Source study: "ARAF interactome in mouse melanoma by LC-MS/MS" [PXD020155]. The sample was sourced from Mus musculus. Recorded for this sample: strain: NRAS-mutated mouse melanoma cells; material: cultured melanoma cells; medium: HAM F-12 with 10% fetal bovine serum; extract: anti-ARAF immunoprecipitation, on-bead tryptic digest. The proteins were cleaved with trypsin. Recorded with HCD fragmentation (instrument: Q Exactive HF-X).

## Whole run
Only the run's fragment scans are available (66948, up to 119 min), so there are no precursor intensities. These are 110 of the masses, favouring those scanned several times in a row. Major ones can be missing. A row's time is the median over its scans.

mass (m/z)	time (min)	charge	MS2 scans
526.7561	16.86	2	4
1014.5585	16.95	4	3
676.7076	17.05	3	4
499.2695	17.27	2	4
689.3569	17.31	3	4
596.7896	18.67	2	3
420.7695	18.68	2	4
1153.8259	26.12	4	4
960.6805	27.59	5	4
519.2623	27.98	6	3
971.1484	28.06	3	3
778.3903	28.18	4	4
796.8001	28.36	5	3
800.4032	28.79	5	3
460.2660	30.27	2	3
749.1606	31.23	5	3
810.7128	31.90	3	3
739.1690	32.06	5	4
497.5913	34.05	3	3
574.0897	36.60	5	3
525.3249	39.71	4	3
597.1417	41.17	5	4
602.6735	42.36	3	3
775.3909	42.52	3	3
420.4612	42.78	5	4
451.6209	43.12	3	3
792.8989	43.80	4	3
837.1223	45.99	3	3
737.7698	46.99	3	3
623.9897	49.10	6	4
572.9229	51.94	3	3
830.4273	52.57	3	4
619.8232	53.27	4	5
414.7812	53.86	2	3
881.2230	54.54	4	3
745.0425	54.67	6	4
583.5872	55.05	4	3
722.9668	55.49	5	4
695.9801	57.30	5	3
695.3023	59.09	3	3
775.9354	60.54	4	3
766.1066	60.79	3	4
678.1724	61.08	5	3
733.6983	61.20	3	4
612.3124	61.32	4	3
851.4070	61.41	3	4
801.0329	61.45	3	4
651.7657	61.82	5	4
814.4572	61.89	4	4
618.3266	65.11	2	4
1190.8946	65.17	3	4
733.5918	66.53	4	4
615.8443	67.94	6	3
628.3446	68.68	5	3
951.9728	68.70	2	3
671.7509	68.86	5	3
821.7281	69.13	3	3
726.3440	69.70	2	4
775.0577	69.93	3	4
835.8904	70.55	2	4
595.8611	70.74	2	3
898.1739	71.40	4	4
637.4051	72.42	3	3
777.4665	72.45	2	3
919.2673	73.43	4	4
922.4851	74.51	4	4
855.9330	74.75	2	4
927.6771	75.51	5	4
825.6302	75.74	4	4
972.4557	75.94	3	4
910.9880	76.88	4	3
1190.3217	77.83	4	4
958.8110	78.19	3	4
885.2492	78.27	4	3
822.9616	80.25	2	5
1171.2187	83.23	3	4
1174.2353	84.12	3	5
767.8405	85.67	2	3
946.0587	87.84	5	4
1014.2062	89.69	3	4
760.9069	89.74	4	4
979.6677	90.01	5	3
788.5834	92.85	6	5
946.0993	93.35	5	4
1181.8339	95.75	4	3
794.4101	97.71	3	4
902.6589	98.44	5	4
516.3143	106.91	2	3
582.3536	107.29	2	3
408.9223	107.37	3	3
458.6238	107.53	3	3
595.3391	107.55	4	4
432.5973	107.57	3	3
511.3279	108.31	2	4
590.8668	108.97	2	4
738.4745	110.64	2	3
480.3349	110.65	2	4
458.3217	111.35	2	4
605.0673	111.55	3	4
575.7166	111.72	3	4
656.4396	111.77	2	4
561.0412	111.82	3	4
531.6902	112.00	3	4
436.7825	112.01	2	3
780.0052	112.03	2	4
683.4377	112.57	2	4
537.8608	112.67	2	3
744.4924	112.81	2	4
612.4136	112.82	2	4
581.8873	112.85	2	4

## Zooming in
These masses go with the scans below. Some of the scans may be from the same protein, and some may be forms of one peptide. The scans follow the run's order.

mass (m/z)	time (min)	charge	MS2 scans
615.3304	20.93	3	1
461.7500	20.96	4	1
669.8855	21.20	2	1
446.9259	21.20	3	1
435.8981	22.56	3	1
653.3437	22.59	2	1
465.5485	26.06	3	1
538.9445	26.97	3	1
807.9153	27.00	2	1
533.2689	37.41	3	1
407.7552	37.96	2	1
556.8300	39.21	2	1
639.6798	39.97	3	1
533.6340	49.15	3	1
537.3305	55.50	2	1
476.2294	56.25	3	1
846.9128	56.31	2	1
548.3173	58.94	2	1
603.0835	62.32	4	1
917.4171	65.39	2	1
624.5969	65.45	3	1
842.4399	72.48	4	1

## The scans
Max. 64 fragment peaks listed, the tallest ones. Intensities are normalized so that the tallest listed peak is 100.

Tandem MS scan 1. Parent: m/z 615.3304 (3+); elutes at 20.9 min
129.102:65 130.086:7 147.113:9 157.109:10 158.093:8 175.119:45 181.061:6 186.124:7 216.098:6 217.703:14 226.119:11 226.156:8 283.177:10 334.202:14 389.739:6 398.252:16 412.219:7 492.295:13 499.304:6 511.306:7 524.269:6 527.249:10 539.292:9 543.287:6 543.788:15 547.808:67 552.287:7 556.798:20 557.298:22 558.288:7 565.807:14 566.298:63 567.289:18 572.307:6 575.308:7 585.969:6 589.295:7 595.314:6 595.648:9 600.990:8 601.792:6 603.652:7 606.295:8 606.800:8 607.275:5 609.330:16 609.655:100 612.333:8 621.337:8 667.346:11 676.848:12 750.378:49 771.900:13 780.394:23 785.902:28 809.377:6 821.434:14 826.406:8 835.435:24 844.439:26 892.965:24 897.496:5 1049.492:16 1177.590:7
Rank 1: RKPERKPSDEEFAVR
Posterior probability: 99%
Also possible: nothing close
Source protein: Rho guanine nucleotide exchange factor 7 (Arhgef7, Q9ES28)
Interpreted peaks: {"y1-H2O+": 157.109, "y1-NH3+": 158.093, "y1+": 175.119, "int KP": 226.156, "b5++": 334.202, "b6-NH3++": 389.739, "b6++": 398.252, "y4+": 492.295, "b4+": 511.306, "b9-NH3++": 539.292, "b9++": 547.808, "y10++": 589.295, "parent-H2O+++": 609.330, "parent-NH3+++": 609.655, "b10++": 612.333, "y5+": 621.337, "y11++": 667.346, "b11++": 676.848, "y6+": 750.378, "y13++": 780.394, "b13++": 785.902, "b14++": 835.435, "y14++": 844.439, "y9+": 1049.492, "y10+": 1177.590}

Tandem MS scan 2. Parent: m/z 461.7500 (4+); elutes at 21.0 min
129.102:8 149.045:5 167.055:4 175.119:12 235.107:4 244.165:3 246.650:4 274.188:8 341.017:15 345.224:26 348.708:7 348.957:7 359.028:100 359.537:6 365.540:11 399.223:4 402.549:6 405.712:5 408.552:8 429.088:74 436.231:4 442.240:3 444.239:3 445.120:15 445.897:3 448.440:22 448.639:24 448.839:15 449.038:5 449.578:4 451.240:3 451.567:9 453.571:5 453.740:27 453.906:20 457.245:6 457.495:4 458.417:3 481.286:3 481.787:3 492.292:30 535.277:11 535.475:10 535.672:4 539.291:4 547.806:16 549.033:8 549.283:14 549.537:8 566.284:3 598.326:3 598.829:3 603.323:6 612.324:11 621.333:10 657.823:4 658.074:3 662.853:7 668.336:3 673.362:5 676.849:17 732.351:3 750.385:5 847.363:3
Same neutral mass as scan 1, in a different charge state and at about the same time. The peaks in common include that scan's b9++, b10++, b11++, y1+, y4+, y5+ and y6+.
Rank 1: RKPERKPSDEEFAVR
Posterior probability: 90%
Also possible: nothing close
Source protein: Rho guanine nucleotide exchange factor 7 (Arhgef7, Q9ES28)
Interpreted peaks: {"y1+": 175.119, "y4++": 246.650, "y2+": 274.188, "y3+": 345.224, "b9+++": 365.540, "b10+++": 408.552, "b11+++": 451.567, "parent-H2O++++": 457.245, "parent-NH3++++": 457.495, "b8-H2O++": 481.286, "b8-H2O++ iso1": 481.787, "y4+": 492.292, "b9-NH3++": 539.291, "b9++": 547.806, "y5-H2O+": 603.323, "b10++": 612.324, "y5+": 621.333, "b11-NH3++": 668.336, "b11++": 676.849, "y6+": 750.385}

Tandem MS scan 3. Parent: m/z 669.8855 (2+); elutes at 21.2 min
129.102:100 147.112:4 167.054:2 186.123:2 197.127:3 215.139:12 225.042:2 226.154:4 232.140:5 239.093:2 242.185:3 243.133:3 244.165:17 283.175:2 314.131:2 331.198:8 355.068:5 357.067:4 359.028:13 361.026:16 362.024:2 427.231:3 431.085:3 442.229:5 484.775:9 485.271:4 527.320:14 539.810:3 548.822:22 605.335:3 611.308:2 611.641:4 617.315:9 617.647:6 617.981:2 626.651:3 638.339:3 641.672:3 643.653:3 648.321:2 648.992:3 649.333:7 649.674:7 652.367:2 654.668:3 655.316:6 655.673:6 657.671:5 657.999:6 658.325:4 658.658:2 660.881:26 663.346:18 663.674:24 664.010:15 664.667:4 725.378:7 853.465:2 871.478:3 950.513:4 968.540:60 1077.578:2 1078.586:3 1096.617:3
Rank 1: EIKPSEKPVSPK
Posterior probability: 99%
Also possible: nothing close
Source protein: Rho guanine nucleotide exchange factor 7 (Arhgef7, Q9ES28)
Interpreted peaks: {"y1-H2O+": 129.102, "y1+": 147.112, "a2+": 215.139, "y2-H2O+": 226.154, "b2+": 243.133, "y2+": 244.165, "y3+": 331.198, "int KPSE": 442.229, "y9++": 484.775, "y5+": 527.320, "y10-H2O++": 539.810, "y10++": 548.822, "parent-H2O++": 660.881, "y8-H2O+": 853.465, "y8+": 871.478, "y9-H2O+": 950.513, "y9+": 968.540, "b10-H2O+": 1077.578, "b10-NH3+": 1078.586, "y10+": 1096.617}

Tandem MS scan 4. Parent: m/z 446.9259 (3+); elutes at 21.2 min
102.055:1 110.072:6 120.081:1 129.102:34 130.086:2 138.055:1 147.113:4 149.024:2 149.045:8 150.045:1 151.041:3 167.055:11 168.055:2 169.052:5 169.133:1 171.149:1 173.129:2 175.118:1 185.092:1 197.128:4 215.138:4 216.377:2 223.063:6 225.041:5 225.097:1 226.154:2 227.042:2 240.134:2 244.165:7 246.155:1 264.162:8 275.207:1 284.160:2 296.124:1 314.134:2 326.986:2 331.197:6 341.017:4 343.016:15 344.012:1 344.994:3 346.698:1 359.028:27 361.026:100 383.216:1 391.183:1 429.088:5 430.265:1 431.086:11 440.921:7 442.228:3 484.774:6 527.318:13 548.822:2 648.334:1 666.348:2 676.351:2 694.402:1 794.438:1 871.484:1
The same neutral mass as scan 3, in a different charge state and at about the same time. Recurring here: that scan's y1+, y2+, y3+, y5+, y8+, y9++ and y10++.
Rank 1: EIKPSEKPVSPK
Posterior probability: 99%
Also possible: nothing close
Source protein: Rho guanine nucleotide exchange factor 7 (Arhgef7, Q9ES28)
Interpreted peaks: {"a1+": 102.055, "y1-H2O+": 129.102, "y1-NH3+": 130.086, "y1+": 147.113, "a2+": 215.138, "y2-H2O+": 226.154, "y2+": 244.165, "y5++": 264.162, "y3+": 331.197, "y4+": 430.265, "parent-H2O+++": 440.921, "y9++": 484.774, "y5+": 527.318, "y10++": 548.822, "b6-H2O+": 666.348, "b7-H2O+": 794.438, "y8+": 871.484}

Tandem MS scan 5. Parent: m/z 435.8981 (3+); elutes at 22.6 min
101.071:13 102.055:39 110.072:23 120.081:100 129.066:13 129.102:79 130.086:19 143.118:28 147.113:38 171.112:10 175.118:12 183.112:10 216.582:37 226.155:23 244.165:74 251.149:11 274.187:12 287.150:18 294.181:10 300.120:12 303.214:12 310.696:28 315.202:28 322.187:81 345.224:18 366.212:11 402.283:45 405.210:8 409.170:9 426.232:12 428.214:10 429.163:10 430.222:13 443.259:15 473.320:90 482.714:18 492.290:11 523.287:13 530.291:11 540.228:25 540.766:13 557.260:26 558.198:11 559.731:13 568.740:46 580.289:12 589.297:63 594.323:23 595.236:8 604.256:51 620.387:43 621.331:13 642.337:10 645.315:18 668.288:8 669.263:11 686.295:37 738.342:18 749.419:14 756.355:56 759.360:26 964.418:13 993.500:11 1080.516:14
Rank 1: KPSDEEFAVRK
Posterior probability: 99%
Also possible: nothing close
Source protein: Rho guanine nucleotide exchange factor 7 (Arhgef7, Q9ES28)
Interpreted peaks: {"imm E": 102.055, "imm F": 120.081, "y1-H2O+": 129.102, "y1-NH3+": 130.086, "int AV-CO": 143.118, "y1+": 147.113, "int AV": 171.112, "b2+": 226.155, "int PSD": 300.120, "y2+": 303.214, "y5++": 310.696, "y6-H2O++": 366.212, "y3+": 402.283, "b4+": 428.214, "int PSDE": 429.163, "parent-NH3+++": 430.222, "y4+": 473.320, "b5-NH3+": 540.228, "y9++": 540.766, "b5+": 557.260, "b10++": 580.289, "y10++": 589.297, "y5+": 620.387, "b6-H2O+": 668.288, "b6-NH3+": 669.263, "b6+": 686.295, "y8+": 993.500, "y9+": 1080.516}
Likely also present: LNDSQAPK [z=2] - y2+ 244.165, y3+ 315.202, y4+ 443.259, y5+ 530.291, y6+ 645.315, y7+ 759.360

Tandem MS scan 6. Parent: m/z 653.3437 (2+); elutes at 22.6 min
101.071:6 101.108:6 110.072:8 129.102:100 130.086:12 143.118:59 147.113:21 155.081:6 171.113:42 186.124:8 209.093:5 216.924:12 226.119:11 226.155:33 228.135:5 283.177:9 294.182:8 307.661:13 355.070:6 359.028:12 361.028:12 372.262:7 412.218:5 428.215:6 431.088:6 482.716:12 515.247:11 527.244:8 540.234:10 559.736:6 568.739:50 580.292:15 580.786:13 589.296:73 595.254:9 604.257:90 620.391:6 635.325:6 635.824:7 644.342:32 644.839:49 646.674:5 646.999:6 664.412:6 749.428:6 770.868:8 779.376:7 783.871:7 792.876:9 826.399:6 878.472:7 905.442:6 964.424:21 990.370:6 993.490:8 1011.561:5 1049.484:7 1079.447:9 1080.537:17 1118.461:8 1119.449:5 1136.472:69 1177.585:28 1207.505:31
Same neutral mass as scan 5, in a different charge state and at about the same time. The peaks in common include that scan's b2+, b4+, b10++, y1+, y5+, y8+, y9+ and y10++.
Rank 1: KPSDEEFAVRK
Posterior probability: 99%
Also possible: nothing close
Source protein: Rho guanine nucleotide exchange factor 7 (Arhgef7, Q9ES28)
Interpreted peaks: {"a1+": 101.108, "y1-H2O+": 129.102, "y1-NH3+": 130.086, "y1+": 147.113, "b2+": 226.155, "b4+": 428.215, "b5-NH3+": 540.234, "b10++": 580.292, "y10-NH3++": 580.786, "y10++": 589.296, "y5+": 620.391, "parent-H2O++": 644.342, "parent-H2O++ iso1": 644.839, "y6+": 749.428, "y7+": 878.472, "y8+": 993.490, "y9+": 1080.537, "y10+": 1177.585}

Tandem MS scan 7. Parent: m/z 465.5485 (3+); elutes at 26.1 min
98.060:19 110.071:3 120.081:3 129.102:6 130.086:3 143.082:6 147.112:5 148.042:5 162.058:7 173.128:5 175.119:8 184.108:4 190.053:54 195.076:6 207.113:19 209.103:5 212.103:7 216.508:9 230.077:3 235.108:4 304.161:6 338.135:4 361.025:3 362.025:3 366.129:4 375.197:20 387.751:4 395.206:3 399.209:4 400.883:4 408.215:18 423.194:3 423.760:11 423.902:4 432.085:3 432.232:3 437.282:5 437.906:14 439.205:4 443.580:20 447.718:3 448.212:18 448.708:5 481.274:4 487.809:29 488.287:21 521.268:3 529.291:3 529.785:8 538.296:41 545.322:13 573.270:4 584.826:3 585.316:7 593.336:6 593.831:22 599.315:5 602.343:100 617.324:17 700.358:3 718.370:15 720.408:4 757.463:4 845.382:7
Rank 1: SFDSLGSQSSHSR
Posterior probability: 90%
Also possible: nothing close
Source protein: Rho guanine nucleotide exchange factor 7 (Arhgef7, Q9ES28)
Interpreted peaks: {"imm H": 110.071, "imm F": 120.081, "y1+": 175.119, "a2+": 207.113, "b2+": 235.108, "y3+": 399.209, "y8++": 423.194, "y5+": 573.270, "y8+": 845.382}

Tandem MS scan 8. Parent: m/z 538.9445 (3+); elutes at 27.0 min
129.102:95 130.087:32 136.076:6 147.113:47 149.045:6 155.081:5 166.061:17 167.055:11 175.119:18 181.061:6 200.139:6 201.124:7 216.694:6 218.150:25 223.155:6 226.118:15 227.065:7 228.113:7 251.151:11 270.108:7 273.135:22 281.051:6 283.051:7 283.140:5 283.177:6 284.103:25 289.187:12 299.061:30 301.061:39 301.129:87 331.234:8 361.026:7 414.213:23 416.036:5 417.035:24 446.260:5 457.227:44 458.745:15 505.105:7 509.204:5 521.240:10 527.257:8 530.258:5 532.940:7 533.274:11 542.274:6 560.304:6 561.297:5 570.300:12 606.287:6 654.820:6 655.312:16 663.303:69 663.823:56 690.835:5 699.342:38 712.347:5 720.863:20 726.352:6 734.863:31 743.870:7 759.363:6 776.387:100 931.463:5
Rank 1: QGRLDELRDQDAAK
Posterior probability: 99%
Also possible: nothing close
Source protein: Surfeit locus protein 6 (Surf6, P70279)
Interpreted peaks: {"y1-H2O+": 129.102, "y1-NH3+": 130.087, "y1+": 147.113, "y2-H2O+": 200.139, "y2-NH3+": 201.124, "y2+": 218.150, "y3+": 289.187, "y8++": 458.745, "parent-H2O+++": 532.940, "parent-NH3+++": 533.274, "b5+": 570.300, "b11-H2O++": 654.820, "b11-NH3++": 655.312, "b11++": 663.823, "b12-NH3++": 690.835, "b6+": 699.342, "b13-NH3++": 726.352, "b13++": 734.863}

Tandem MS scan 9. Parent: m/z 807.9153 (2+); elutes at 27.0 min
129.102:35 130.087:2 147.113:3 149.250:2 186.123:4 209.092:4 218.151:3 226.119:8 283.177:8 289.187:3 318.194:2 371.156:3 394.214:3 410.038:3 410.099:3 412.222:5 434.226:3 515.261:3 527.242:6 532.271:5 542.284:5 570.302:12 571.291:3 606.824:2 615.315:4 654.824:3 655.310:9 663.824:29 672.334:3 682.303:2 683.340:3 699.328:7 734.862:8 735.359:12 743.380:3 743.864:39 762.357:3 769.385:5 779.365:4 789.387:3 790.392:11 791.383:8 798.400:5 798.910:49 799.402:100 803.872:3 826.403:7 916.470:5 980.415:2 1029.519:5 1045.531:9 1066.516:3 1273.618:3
The same neutral mass as scan 8, at another charge and at about the same time. The peaks in common include scan 8's b5+, b6+, b11++, b13++, y1+, y2+ and y3+.
Rank 1: QGRLDELRDQDAAK
Posterior probability: 99%
Also possible: nothing close
Source protein: Surfeit locus protein 6 (Surf6, P70279)
Interpreted peaks: {"y1-H2O+": 129.102, "y1-NH3+": 130.087, "y1+": 147.113, "y2+": 218.151, "y3+": 289.187, "y5+": 532.271, "b9++": 542.284, "b5+": 570.302, "b11-H2O++": 654.824, "b11-NH3++": 655.310, "b11++": 663.824, "b6-NH3+": 682.303, "b6+": 699.328, "b13++": 734.862, "y13-NH3++": 735.359, "parent-H2O++": 798.910, "parent-NH3++": 799.402, "y8+": 916.470, "y9+": 1045.531, "b9-NH3+": 1066.516, "y11+": 1273.618}

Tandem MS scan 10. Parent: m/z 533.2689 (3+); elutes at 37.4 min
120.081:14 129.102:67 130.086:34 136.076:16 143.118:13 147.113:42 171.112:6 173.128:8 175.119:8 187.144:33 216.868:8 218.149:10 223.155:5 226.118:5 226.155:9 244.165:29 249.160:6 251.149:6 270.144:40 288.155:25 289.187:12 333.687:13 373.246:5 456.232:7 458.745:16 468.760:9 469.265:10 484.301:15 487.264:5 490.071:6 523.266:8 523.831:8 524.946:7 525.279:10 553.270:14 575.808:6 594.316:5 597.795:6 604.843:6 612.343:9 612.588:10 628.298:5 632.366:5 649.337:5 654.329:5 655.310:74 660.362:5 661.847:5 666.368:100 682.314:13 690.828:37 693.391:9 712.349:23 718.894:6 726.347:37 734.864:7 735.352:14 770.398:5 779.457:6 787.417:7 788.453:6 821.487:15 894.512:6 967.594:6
Compared with scan 8, this peptide measures about 17.03 Da lighter. The peaks in common include that scan's y1+, y2+, y3+ and y8++. Moved by the same mass, divided by the ion's charge: scan 8's b5+ to 553.270, b6+ to 682.314, b11++ to 655.310, b13++ to 726.347.
Rank 1: [-17.0265]-QGRLDELRDQDAAK
Posterior probability: 90%
Also possible: nothing close
Source protein: Surfeit locus protein 6 (Surf6, P70279)
Interpreted peaks: {"y1-H2O+": 129.102, "y1-NH3+": 130.086, "y1+": 147.113, "y2+": 218.149, "y3+": 289.187, "y8++": 458.745, "y9++": 523.266, "a5+": 525.279, "b5+": 553.270, "b10++": 597.795, "b11++": 655.310, "b6+": 682.314, "b12++": 690.828, "b13++": 726.347}

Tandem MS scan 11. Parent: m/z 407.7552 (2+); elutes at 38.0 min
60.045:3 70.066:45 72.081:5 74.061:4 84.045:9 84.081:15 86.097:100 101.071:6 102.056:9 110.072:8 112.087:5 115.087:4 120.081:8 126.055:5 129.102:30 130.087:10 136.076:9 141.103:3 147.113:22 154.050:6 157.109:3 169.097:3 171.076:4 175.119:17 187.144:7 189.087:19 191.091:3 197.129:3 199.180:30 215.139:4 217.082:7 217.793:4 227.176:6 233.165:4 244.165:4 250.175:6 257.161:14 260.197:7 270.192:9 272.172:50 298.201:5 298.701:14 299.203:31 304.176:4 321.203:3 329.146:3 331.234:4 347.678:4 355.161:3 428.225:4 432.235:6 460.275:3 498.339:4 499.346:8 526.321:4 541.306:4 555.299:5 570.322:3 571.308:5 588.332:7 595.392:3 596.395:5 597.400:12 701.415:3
Rank 1: LLQEALK
Posterior probability: 98%
Also possible: nothing close
Source protein: Surfeit locus protein 6 (Surf6, P70279)
Interpreted peaks: {"imm E-H2O": 84.045, "imm K-NH3": 84.081, "imm L/I": 86.097, "imm Q": 101.071, "imm E": 102.056, "y1-H2O+": 129.102, "y1-NH3+": 130.087, "y1+": 147.113, "a2+": 199.180, "b2+": 227.176, "y2+": 260.197, "int QEA": 329.146, "y3+": 331.234, "y4+": 460.275, "y5-H2O+": 570.322, "y5-NH3+": 571.308, "y5+": 588.332, "y6+": 701.415}

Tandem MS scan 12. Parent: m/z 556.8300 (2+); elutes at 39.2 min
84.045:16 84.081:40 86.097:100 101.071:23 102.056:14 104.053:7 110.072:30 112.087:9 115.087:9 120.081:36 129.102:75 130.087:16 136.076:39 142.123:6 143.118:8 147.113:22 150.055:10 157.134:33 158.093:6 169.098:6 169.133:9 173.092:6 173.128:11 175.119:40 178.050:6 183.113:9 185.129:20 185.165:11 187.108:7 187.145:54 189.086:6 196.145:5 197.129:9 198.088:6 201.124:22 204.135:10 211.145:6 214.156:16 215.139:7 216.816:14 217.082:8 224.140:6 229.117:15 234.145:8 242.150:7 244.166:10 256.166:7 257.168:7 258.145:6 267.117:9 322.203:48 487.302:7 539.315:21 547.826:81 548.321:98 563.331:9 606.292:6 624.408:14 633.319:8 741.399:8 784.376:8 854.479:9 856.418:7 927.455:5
Rank 1: QLLDRLQAR
Posterior probability: 95%
Also possible: nothing close
Source protein: Surfeit locus protein 6 (Surf6, P70279)
Interpreted peaks: {"imm Q-NH3": 84.045, "imm L/I": 86.097, "a1+": 101.071, "imm R-NH3": 112.087, "y1-NH3+": 158.093, "y1+": 175.119, "a2+": 214.156, "b2-H2O+": 224.140, "b2+": 242.150, "y5++": 322.203, "y4+": 487.302, "parent-H2O++": 547.826, "parent-NH3++": 548.321, "y6-NH3+": 741.399, "y7-NH3+": 854.479}

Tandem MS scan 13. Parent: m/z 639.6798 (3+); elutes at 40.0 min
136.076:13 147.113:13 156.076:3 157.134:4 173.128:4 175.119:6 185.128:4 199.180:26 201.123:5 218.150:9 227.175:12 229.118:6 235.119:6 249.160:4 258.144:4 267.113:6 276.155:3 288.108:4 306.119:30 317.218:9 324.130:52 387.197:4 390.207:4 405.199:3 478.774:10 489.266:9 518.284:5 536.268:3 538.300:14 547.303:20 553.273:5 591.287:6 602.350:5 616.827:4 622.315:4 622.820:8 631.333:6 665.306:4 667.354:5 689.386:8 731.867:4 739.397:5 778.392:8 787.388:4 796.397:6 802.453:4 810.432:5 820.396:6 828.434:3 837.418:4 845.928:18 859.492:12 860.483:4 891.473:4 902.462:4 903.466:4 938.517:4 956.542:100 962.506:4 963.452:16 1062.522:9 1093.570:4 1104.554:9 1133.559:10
Rank 1: IIVEETKSNGQTVIEEK
Posterior probability: 99%
Also possible: nothing close
Source protein: Rho guanine nucleotide exchange factor 7 (Arhgef7, Q9ES28)
Interpreted peaks: {"y1+": 147.113, "a2+": 199.180, "b2+": 227.175, "y2-H2O+": 258.144, "y2+": 276.155, "int KSNG": 387.197, "y3+": 405.199, "y4+": 518.284, "y11++": 616.827, "y12++": 667.354, "y13++": 731.867, "y14-H2O++": 787.388, "y14++": 796.397, "y7-H2O+": 828.434, "y15-NH3++": 837.418, "y15++": 845.928, "y16++": 902.462, "y8+": 903.466, "y10+": 1104.554}
Likely also present: GEHPGLSIGDVAK [z=2] - y2+ 218.150, y3+ 317.218, b3+ 324.130, y5+ 489.266, b6+ 591.287, y6+ 602.350, y7+ 689.386, y9+ 859.492, y10+ 956.542, b10+ 963.452, b11+ 1062.522, b12+ 1133.559

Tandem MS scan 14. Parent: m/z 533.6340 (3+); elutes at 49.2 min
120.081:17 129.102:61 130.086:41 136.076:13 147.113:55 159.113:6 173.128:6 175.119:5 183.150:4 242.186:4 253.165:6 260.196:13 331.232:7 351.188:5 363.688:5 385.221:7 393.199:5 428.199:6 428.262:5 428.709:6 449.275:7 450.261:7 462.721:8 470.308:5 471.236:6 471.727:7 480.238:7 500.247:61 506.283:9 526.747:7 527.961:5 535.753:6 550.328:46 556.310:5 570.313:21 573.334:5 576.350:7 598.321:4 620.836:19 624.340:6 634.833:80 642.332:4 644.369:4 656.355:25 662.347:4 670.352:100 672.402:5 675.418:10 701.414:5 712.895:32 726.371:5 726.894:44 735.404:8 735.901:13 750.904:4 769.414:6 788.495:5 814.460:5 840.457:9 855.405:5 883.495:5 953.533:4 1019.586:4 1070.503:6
Against scan 11, this peptide measures about 784.38 Da heavier. Shared peaks include scan 11's y1+, y2+, y3+ and y6+.
Rank 1: IRDDERLLQEALK
Posterior probability: 99%
Also possible: nothing close
Source protein: Surfeit locus protein 6 (Surf6, P70279)
Interpreted peaks: {"y1-H2O+": 129.102, "y1-NH3+": 130.086, "y1+": 147.113, "y2-H2O+": 242.186, "b2-NH3+": 253.165, "y2+": 260.196, "y3+": 331.232, "b3+": 385.221, "b6++": 393.199, "b4+": 500.247, "b8++": 506.283, "parent-NH3+++": 527.961, "y9++": 550.328, "b9++": 570.313, "b10++": 634.833, "y11-H2O++": 656.355, "b11++": 670.352, "y6+": 701.414, "b12++": 726.894}
Likely also present: RGHVFEESQVAGTPM[+15.9949]FVVK [z=4] - b3+ 351.188, b4+ 450.261, b6+ 726.371, b7+ 855.405, b9+ 1070.503

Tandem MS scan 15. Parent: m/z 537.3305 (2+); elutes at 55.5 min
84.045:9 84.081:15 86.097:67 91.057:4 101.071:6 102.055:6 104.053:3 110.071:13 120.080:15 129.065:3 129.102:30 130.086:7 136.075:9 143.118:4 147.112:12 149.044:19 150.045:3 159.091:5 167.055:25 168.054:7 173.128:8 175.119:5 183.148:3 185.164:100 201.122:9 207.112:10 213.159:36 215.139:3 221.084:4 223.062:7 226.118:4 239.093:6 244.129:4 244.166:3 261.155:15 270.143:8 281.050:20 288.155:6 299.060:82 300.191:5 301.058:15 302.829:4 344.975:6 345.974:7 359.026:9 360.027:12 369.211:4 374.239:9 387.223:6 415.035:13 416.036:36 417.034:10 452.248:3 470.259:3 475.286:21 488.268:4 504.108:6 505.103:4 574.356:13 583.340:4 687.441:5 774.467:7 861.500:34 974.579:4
Rank 1: VLSSLVTLNK
Posterior probability: 99%
Also possible: nothing close
Source protein: Rho guanine nucleotide exchange factor 7 (Arhgef7, Q9ES28)
Interpreted peaks: {"imm K-NH3": 84.081, "imm L/I": 86.097, "y1-H2O+": 129.102, "y1-NH3+": 130.086, "y1+": 147.112, "int LS-CO": 173.128, "a2+": 185.164, "int LS": 201.122, "b2+": 213.159, "int TL": 215.139, "y2-NH3+": 244.129, "y2+": 261.155, "int LSS-H2O": 270.143, "int LSS": 288.155, "b3+": 300.191, "b4-H2O+": 369.211, "y3+": 374.239, "b4+": 387.223, "y4+": 475.286, "y5+": 574.356, "y6+": 687.441, "y7+": 774.467, "y8+": 861.500, "y9+": 974.579}

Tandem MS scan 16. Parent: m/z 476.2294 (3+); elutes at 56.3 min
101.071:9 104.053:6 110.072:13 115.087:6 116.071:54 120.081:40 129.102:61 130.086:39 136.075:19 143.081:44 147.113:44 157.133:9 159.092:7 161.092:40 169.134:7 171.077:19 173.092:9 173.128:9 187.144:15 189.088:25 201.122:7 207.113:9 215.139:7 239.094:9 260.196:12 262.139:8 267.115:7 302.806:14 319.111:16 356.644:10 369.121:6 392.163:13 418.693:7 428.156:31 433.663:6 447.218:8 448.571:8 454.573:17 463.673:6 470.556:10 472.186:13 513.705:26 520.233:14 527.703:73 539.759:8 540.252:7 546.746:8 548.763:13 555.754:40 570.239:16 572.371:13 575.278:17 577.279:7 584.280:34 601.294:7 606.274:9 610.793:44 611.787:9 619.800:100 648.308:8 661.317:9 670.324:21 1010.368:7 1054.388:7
Rank 1: STAALEEDAQILK, carrying a calcium ion in place of two protons (+37.947 Da) at an undetermined site
Posterior probability: 90%
Also possible: nothing close
Source protein: Rho guanine nucleotide exchange factor 7 (Arhgef7, Q9ES28) (or a close relative)
Interpreted peaks: {"imm Q": 101.071, "int AA-CO": 115.087, "y1-H2O+": 129.102, "y1-NH3+": 130.086, "int AA": 143.081, "y1+": 147.113, "a2+": 161.092, "b2-H2O+": 171.077, "int TA": 173.092, "y3++": 187.144, "b2+": 189.088, "y2+": 260.196, "y7-H2O++": 418.693, "y12+++": 447.218, "parent-NH3+++": 470.556, "y9-H2O++": 539.759, "y9-NH3++": 540.252, "y9++": 548.763, "y5+": 572.371, "y10-H2O++": 575.278, "y10++": 584.280, "y11-H2O++": 610.793, "y11++": 619.800, "y12-H2O++": 661.317, "y12++": 670.324}

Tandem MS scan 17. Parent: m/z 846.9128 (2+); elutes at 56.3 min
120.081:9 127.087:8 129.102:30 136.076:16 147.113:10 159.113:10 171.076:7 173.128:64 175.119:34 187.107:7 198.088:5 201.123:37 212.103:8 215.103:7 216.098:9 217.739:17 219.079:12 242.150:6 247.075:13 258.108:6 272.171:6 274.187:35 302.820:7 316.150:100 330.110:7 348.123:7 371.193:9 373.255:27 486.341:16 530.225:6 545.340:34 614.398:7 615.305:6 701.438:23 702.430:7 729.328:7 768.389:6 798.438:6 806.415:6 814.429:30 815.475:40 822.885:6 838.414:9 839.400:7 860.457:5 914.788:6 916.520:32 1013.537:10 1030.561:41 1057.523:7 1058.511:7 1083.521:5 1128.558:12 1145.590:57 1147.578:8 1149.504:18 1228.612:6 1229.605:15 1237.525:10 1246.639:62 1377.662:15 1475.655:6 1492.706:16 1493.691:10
Rank 1: SLDMTDNTNSQLVVR
Posterior probability: 99%
Also possible: nothing close
Source protein: Rho guanine nucleotide exchange factor 7 (Arhgef7, Q9ES28)
Interpreted peaks: {"a2+": 173.128, "y1+": 175.119, "int NT-H2O": 198.088, "b2+": 201.123, "int NT": 216.098, "int DM-CO": 219.079, "int QL": 242.150, "int DM": 247.075, "y2+": 274.187, "b3+": 316.150, "int DMT-H2O": 330.110, "int DMT": 348.123, "y3+": 373.255, "y4+": 486.341, "b5-H2O+": 530.225, "y5+": 614.398, "y11-NH3++": 615.305, "y7-NH3+": 798.438, "y7+": 815.475, "y8+": 916.520, "y9-NH3+": 1013.537, "y9+": 1030.561, "y10-NH3+": 1128.558, "y10+": 1145.590, "y11-NH3+": 1229.605, "y11+": 1246.639, "y13+": 1492.706}

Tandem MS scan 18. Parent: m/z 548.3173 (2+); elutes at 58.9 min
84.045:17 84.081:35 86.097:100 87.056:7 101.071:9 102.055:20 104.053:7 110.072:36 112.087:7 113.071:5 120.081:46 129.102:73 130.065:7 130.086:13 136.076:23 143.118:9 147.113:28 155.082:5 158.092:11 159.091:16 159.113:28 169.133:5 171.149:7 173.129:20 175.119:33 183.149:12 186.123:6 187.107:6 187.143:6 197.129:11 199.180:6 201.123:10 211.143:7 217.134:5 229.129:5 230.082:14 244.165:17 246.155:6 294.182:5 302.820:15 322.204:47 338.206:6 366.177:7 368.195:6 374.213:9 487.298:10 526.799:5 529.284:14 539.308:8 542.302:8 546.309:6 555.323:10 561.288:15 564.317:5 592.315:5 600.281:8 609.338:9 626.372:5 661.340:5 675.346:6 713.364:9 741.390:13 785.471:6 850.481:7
Against scan 12, the neutral mass is about 17.03 Da lighter. Shared peaks include that scan's y1+, y4+ and y5++.
Rank 1: [-17.0265]-QLLDRLQAR
Posterior probability: 99%
Also possible: nothing close
Source protein: Surfeit locus protein 6 (Surf6, P70279)
Interpreted peaks: {"a1+": 84.045, "imm L/I": 86.097, "imm Q": 101.071, "imm R-NH3": 112.087, "y1-NH3+": 158.092, "y1+": 175.119, "a2+": 197.129, "y2-NH3+": 229.129, "y2+": 246.155, "y5++": 322.204, "b3+": 338.206, "y3+": 374.213, "y4+": 487.298, "parent-H2O++": 539.308, "b5-NH3+": 592.315, "b5+": 609.338, "y5-NH3+": 626.372, "y6-NH3+": 741.390, "b7+": 850.481}

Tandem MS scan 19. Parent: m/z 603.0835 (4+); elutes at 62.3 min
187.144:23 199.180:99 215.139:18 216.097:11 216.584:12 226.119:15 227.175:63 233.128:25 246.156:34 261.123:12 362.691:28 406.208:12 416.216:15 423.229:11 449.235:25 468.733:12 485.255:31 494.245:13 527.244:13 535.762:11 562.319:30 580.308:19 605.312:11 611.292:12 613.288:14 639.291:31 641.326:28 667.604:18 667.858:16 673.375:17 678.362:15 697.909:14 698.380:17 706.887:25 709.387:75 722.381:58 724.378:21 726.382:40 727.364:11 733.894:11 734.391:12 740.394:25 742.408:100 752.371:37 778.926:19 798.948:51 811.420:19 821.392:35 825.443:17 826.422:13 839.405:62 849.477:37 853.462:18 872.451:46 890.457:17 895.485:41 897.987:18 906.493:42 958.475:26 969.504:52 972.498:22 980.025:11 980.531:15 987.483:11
Rank 1: KESAPQVLLPEEEKIIVEETK
Posterior probability: 90%
Also possible: nothing close
Source protein: Rho guanine nucleotide exchange factor 7 (Arhgef7, Q9ES28)
Interpreted peaks: {"b4+": 416.216, "y5+": 605.312, "b6+": 641.326, "y12++": 722.381, "b7+": 740.394, "y13++": 778.926}
Likely also present: FDRGYISPYFINTSK [z=3] - y4+ 449.235, y5+ 562.319, b5+ 639.291, y6+ 709.387, b6+ 752.371, b7+ 839.405, y7+ 872.451, y8+ 969.504

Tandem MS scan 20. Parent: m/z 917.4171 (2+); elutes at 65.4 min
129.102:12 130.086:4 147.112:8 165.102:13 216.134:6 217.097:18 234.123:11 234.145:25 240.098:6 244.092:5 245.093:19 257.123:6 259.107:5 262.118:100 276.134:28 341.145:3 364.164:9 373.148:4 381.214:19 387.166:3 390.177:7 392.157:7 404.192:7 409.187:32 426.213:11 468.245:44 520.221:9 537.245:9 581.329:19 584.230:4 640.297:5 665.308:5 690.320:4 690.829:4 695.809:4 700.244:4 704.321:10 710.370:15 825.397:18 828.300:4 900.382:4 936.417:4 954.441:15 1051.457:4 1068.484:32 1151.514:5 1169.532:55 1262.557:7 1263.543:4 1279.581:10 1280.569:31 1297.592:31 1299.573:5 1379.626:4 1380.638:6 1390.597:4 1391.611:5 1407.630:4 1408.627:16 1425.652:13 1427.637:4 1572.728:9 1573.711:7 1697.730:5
Rank 1: FNFQQTNEDELSFSK
Posterior probability: 99%
Also possible: nothing close
Source protein: Rho guanine nucleotide exchange factor 7 (Arhgef7, Q9ES28)
Interpreted peaks: {"y1-H2O+": 129.102, "y1-NH3+": 130.086, "y1+": 147.112, "y2-H2O+": 216.134, "a2+": 234.123, "y2+": 234.145, "int NE": 244.092, "b2-NH3+": 245.093, "int QQ": 257.123, "b2+": 262.118, "int FQ": 276.134, "y3+": 381.214, "int NFQ": 390.177, "b3-NH3+": 392.157, "int FQQ": 404.192, "b3+": 409.187, "y4+": 468.245, "b4-NH3+": 520.221, "b4+": 537.245, "y5+": 581.329, "y11-H2O++": 640.297, "b5+": 665.308, "y12-H2O++": 704.321, "y6+": 710.370, "y7+": 825.397, "y8+": 954.441, "y9-NH3+": 1051.457, "y9+": 1068.484, "y10-H2O+": 1151.514, "y10+": 1169.532, "y11-H2O+": 1279.581, "y11-NH3+": 1280.569, "y11+": 1297.592, "y12-H2O+": 1407.630, "y12-NH3+": 1408.627, "y12+": 1425.652, "y13+": 1572.728}

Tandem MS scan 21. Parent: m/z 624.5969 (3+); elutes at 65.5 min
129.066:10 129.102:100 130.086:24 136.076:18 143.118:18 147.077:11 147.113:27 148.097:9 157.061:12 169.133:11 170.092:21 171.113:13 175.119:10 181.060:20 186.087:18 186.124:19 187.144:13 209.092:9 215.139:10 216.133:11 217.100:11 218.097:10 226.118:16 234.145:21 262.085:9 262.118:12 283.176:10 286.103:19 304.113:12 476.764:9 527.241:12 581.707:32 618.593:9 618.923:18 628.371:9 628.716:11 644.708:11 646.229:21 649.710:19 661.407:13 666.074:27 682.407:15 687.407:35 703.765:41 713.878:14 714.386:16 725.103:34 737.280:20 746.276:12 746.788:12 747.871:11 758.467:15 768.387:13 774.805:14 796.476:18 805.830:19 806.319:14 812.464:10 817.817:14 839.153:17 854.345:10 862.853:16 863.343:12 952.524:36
Rank 1: FNFQQTNEDELSFSK and a calcium ion in place of two protons (+37.947 Da), position not fixed by the fragments
Posterior probability: 40%
Also possible: other (confidence 60%)
Source protein: Rho guanine nucleotide exchange factor 7 (Arhgef7, Q9ES28), if the peptide is right
Interpreted peaks: {"y1-H2O+": 129.102, "y1-NH3+": 130.086, "y1+": 147.113, "y2-H2O+": 216.133, "y2+": 234.145, "b2+": 262.118, "parent-H2O+++": 618.593, "parent-NH3+++": 618.923, "y13++": 805.830, "y14-NH3++": 854.345, "y14++": 862.853, "y7+": 863.343}

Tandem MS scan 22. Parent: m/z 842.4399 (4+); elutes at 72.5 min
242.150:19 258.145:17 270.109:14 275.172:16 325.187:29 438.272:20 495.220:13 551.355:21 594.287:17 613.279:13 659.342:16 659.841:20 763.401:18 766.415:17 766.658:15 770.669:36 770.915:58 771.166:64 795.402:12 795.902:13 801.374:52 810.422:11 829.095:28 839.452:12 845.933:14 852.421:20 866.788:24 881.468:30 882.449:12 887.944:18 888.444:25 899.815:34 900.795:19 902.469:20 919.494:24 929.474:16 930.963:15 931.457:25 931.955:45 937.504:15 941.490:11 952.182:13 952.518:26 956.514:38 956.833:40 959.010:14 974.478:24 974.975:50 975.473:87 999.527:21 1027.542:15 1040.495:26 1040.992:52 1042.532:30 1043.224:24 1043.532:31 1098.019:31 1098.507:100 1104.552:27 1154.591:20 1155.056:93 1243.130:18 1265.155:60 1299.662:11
Relative to scan 13, the neutral mass is about 1449.71 Da heavier. The peaks in common include scan 13's y10+, y15++ and y16++.
Rank 1: ESAPQVLLPEEEKIIVEETKSNGQTVIEEK
Posterior probability: 60%
Also possible: other (confidence 40%)
Source protein: Rho guanine nucleotide exchange factor 7 (Arhgef7, Q9ES28), if the peptide is right
Interpreted peaks: {"y2-H2O+": 258.145, "b3-H2O+": 270.109, "b5-H2O+": 495.220, "b6-H2O+": 594.287, "y27++++": 770.669, "y27++++ iso1": 770.915, "y27++++ iso2": 771.166, "y15++": 845.933, "y23+++": 881.468, "y16++": 902.469, "y25+++": 952.182, "y25+++ iso1": 952.518, "y17++": 959.010, "y9-H2O+": 999.527, "y10+": 1104.552, "y22++": 1265.155}

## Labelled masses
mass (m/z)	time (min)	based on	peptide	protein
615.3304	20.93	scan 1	RKPERKPSDEEFAVR	Arhgef7
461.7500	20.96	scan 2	RKPERKPSDEEFAVR	Arhgef7
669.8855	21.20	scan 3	EIKPSEKPVSPK	Arhgef7
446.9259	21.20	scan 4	EIKPSEKPVSPK	Arhgef7
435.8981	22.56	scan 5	KPSDEEFAVRK	Arhgef7
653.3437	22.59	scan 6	KPSDEEFAVRK	Arhgef7
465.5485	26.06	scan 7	SFDSLGSQSSHSR	Arhgef7
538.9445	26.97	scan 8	QGRLDELRDQDAAK	Surf6
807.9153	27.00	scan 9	QGRLDELRDQDAAK	Surf6
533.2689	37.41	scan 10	[-17.0265]-QGRLDELRDQDAAK	Surf6
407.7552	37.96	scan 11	LLQEALK	Surf6
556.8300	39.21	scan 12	QLLDRLQAR	Surf6
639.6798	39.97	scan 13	IIVEETKSNGQTVIEEK	Arhgef7
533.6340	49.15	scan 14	IRDDERLLQEALK	Surf6
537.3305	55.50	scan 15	VLSSLVTLNK	Arhgef7
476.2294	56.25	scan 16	STAALEEDAQILK with a calcium ion in place of two protons (+37.947 Da); the site is not settled	Arhgef7 (or a close relative)
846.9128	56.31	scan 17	SLDMTDNTNSQLVVR	Arhgef7
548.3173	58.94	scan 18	[-17.0265]-QLLDRLQAR	Surf6
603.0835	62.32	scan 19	KESAPQVLLPEEEKIIVEETK	Arhgef7
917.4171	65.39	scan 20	FNFQQTNEDELSFSK	Arhgef7
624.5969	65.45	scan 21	FNFQQTNEDELSFSK and a calcium ion in place of two protons (+37.947 Da), position not fixed by the fragments (only a guess)	Arhgef7, if the peptide is right
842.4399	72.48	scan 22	ESAPQVLLPEEEKIIVEETKSNGQTVIEEK (uncertain)	Arhgef7, if the peptide is right

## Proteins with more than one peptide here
- Scans 1, 2, 3, 4, 5, 6, 7, 13, 15, 16, 17, 19 and 20: 10 peptides of Rho guanine nucleotide exchange factor 7 (Arhgef7, Q9ES28). These scans cover residues 100-109, 132-144, 155-169, 172-186, 219-230, 666-694 and 774-804 of its 862 residues. 1 of the peptides could also come from a close relative. Scans 21 and 22 may belong here too.
- Scans 8, 9, 10, 11, 12, 14 and 18: 4 peptides of Surfeit locus protein 6 (Surf6, P70279). These scans cover residues 232-254 and 276-288 of its 355 residues.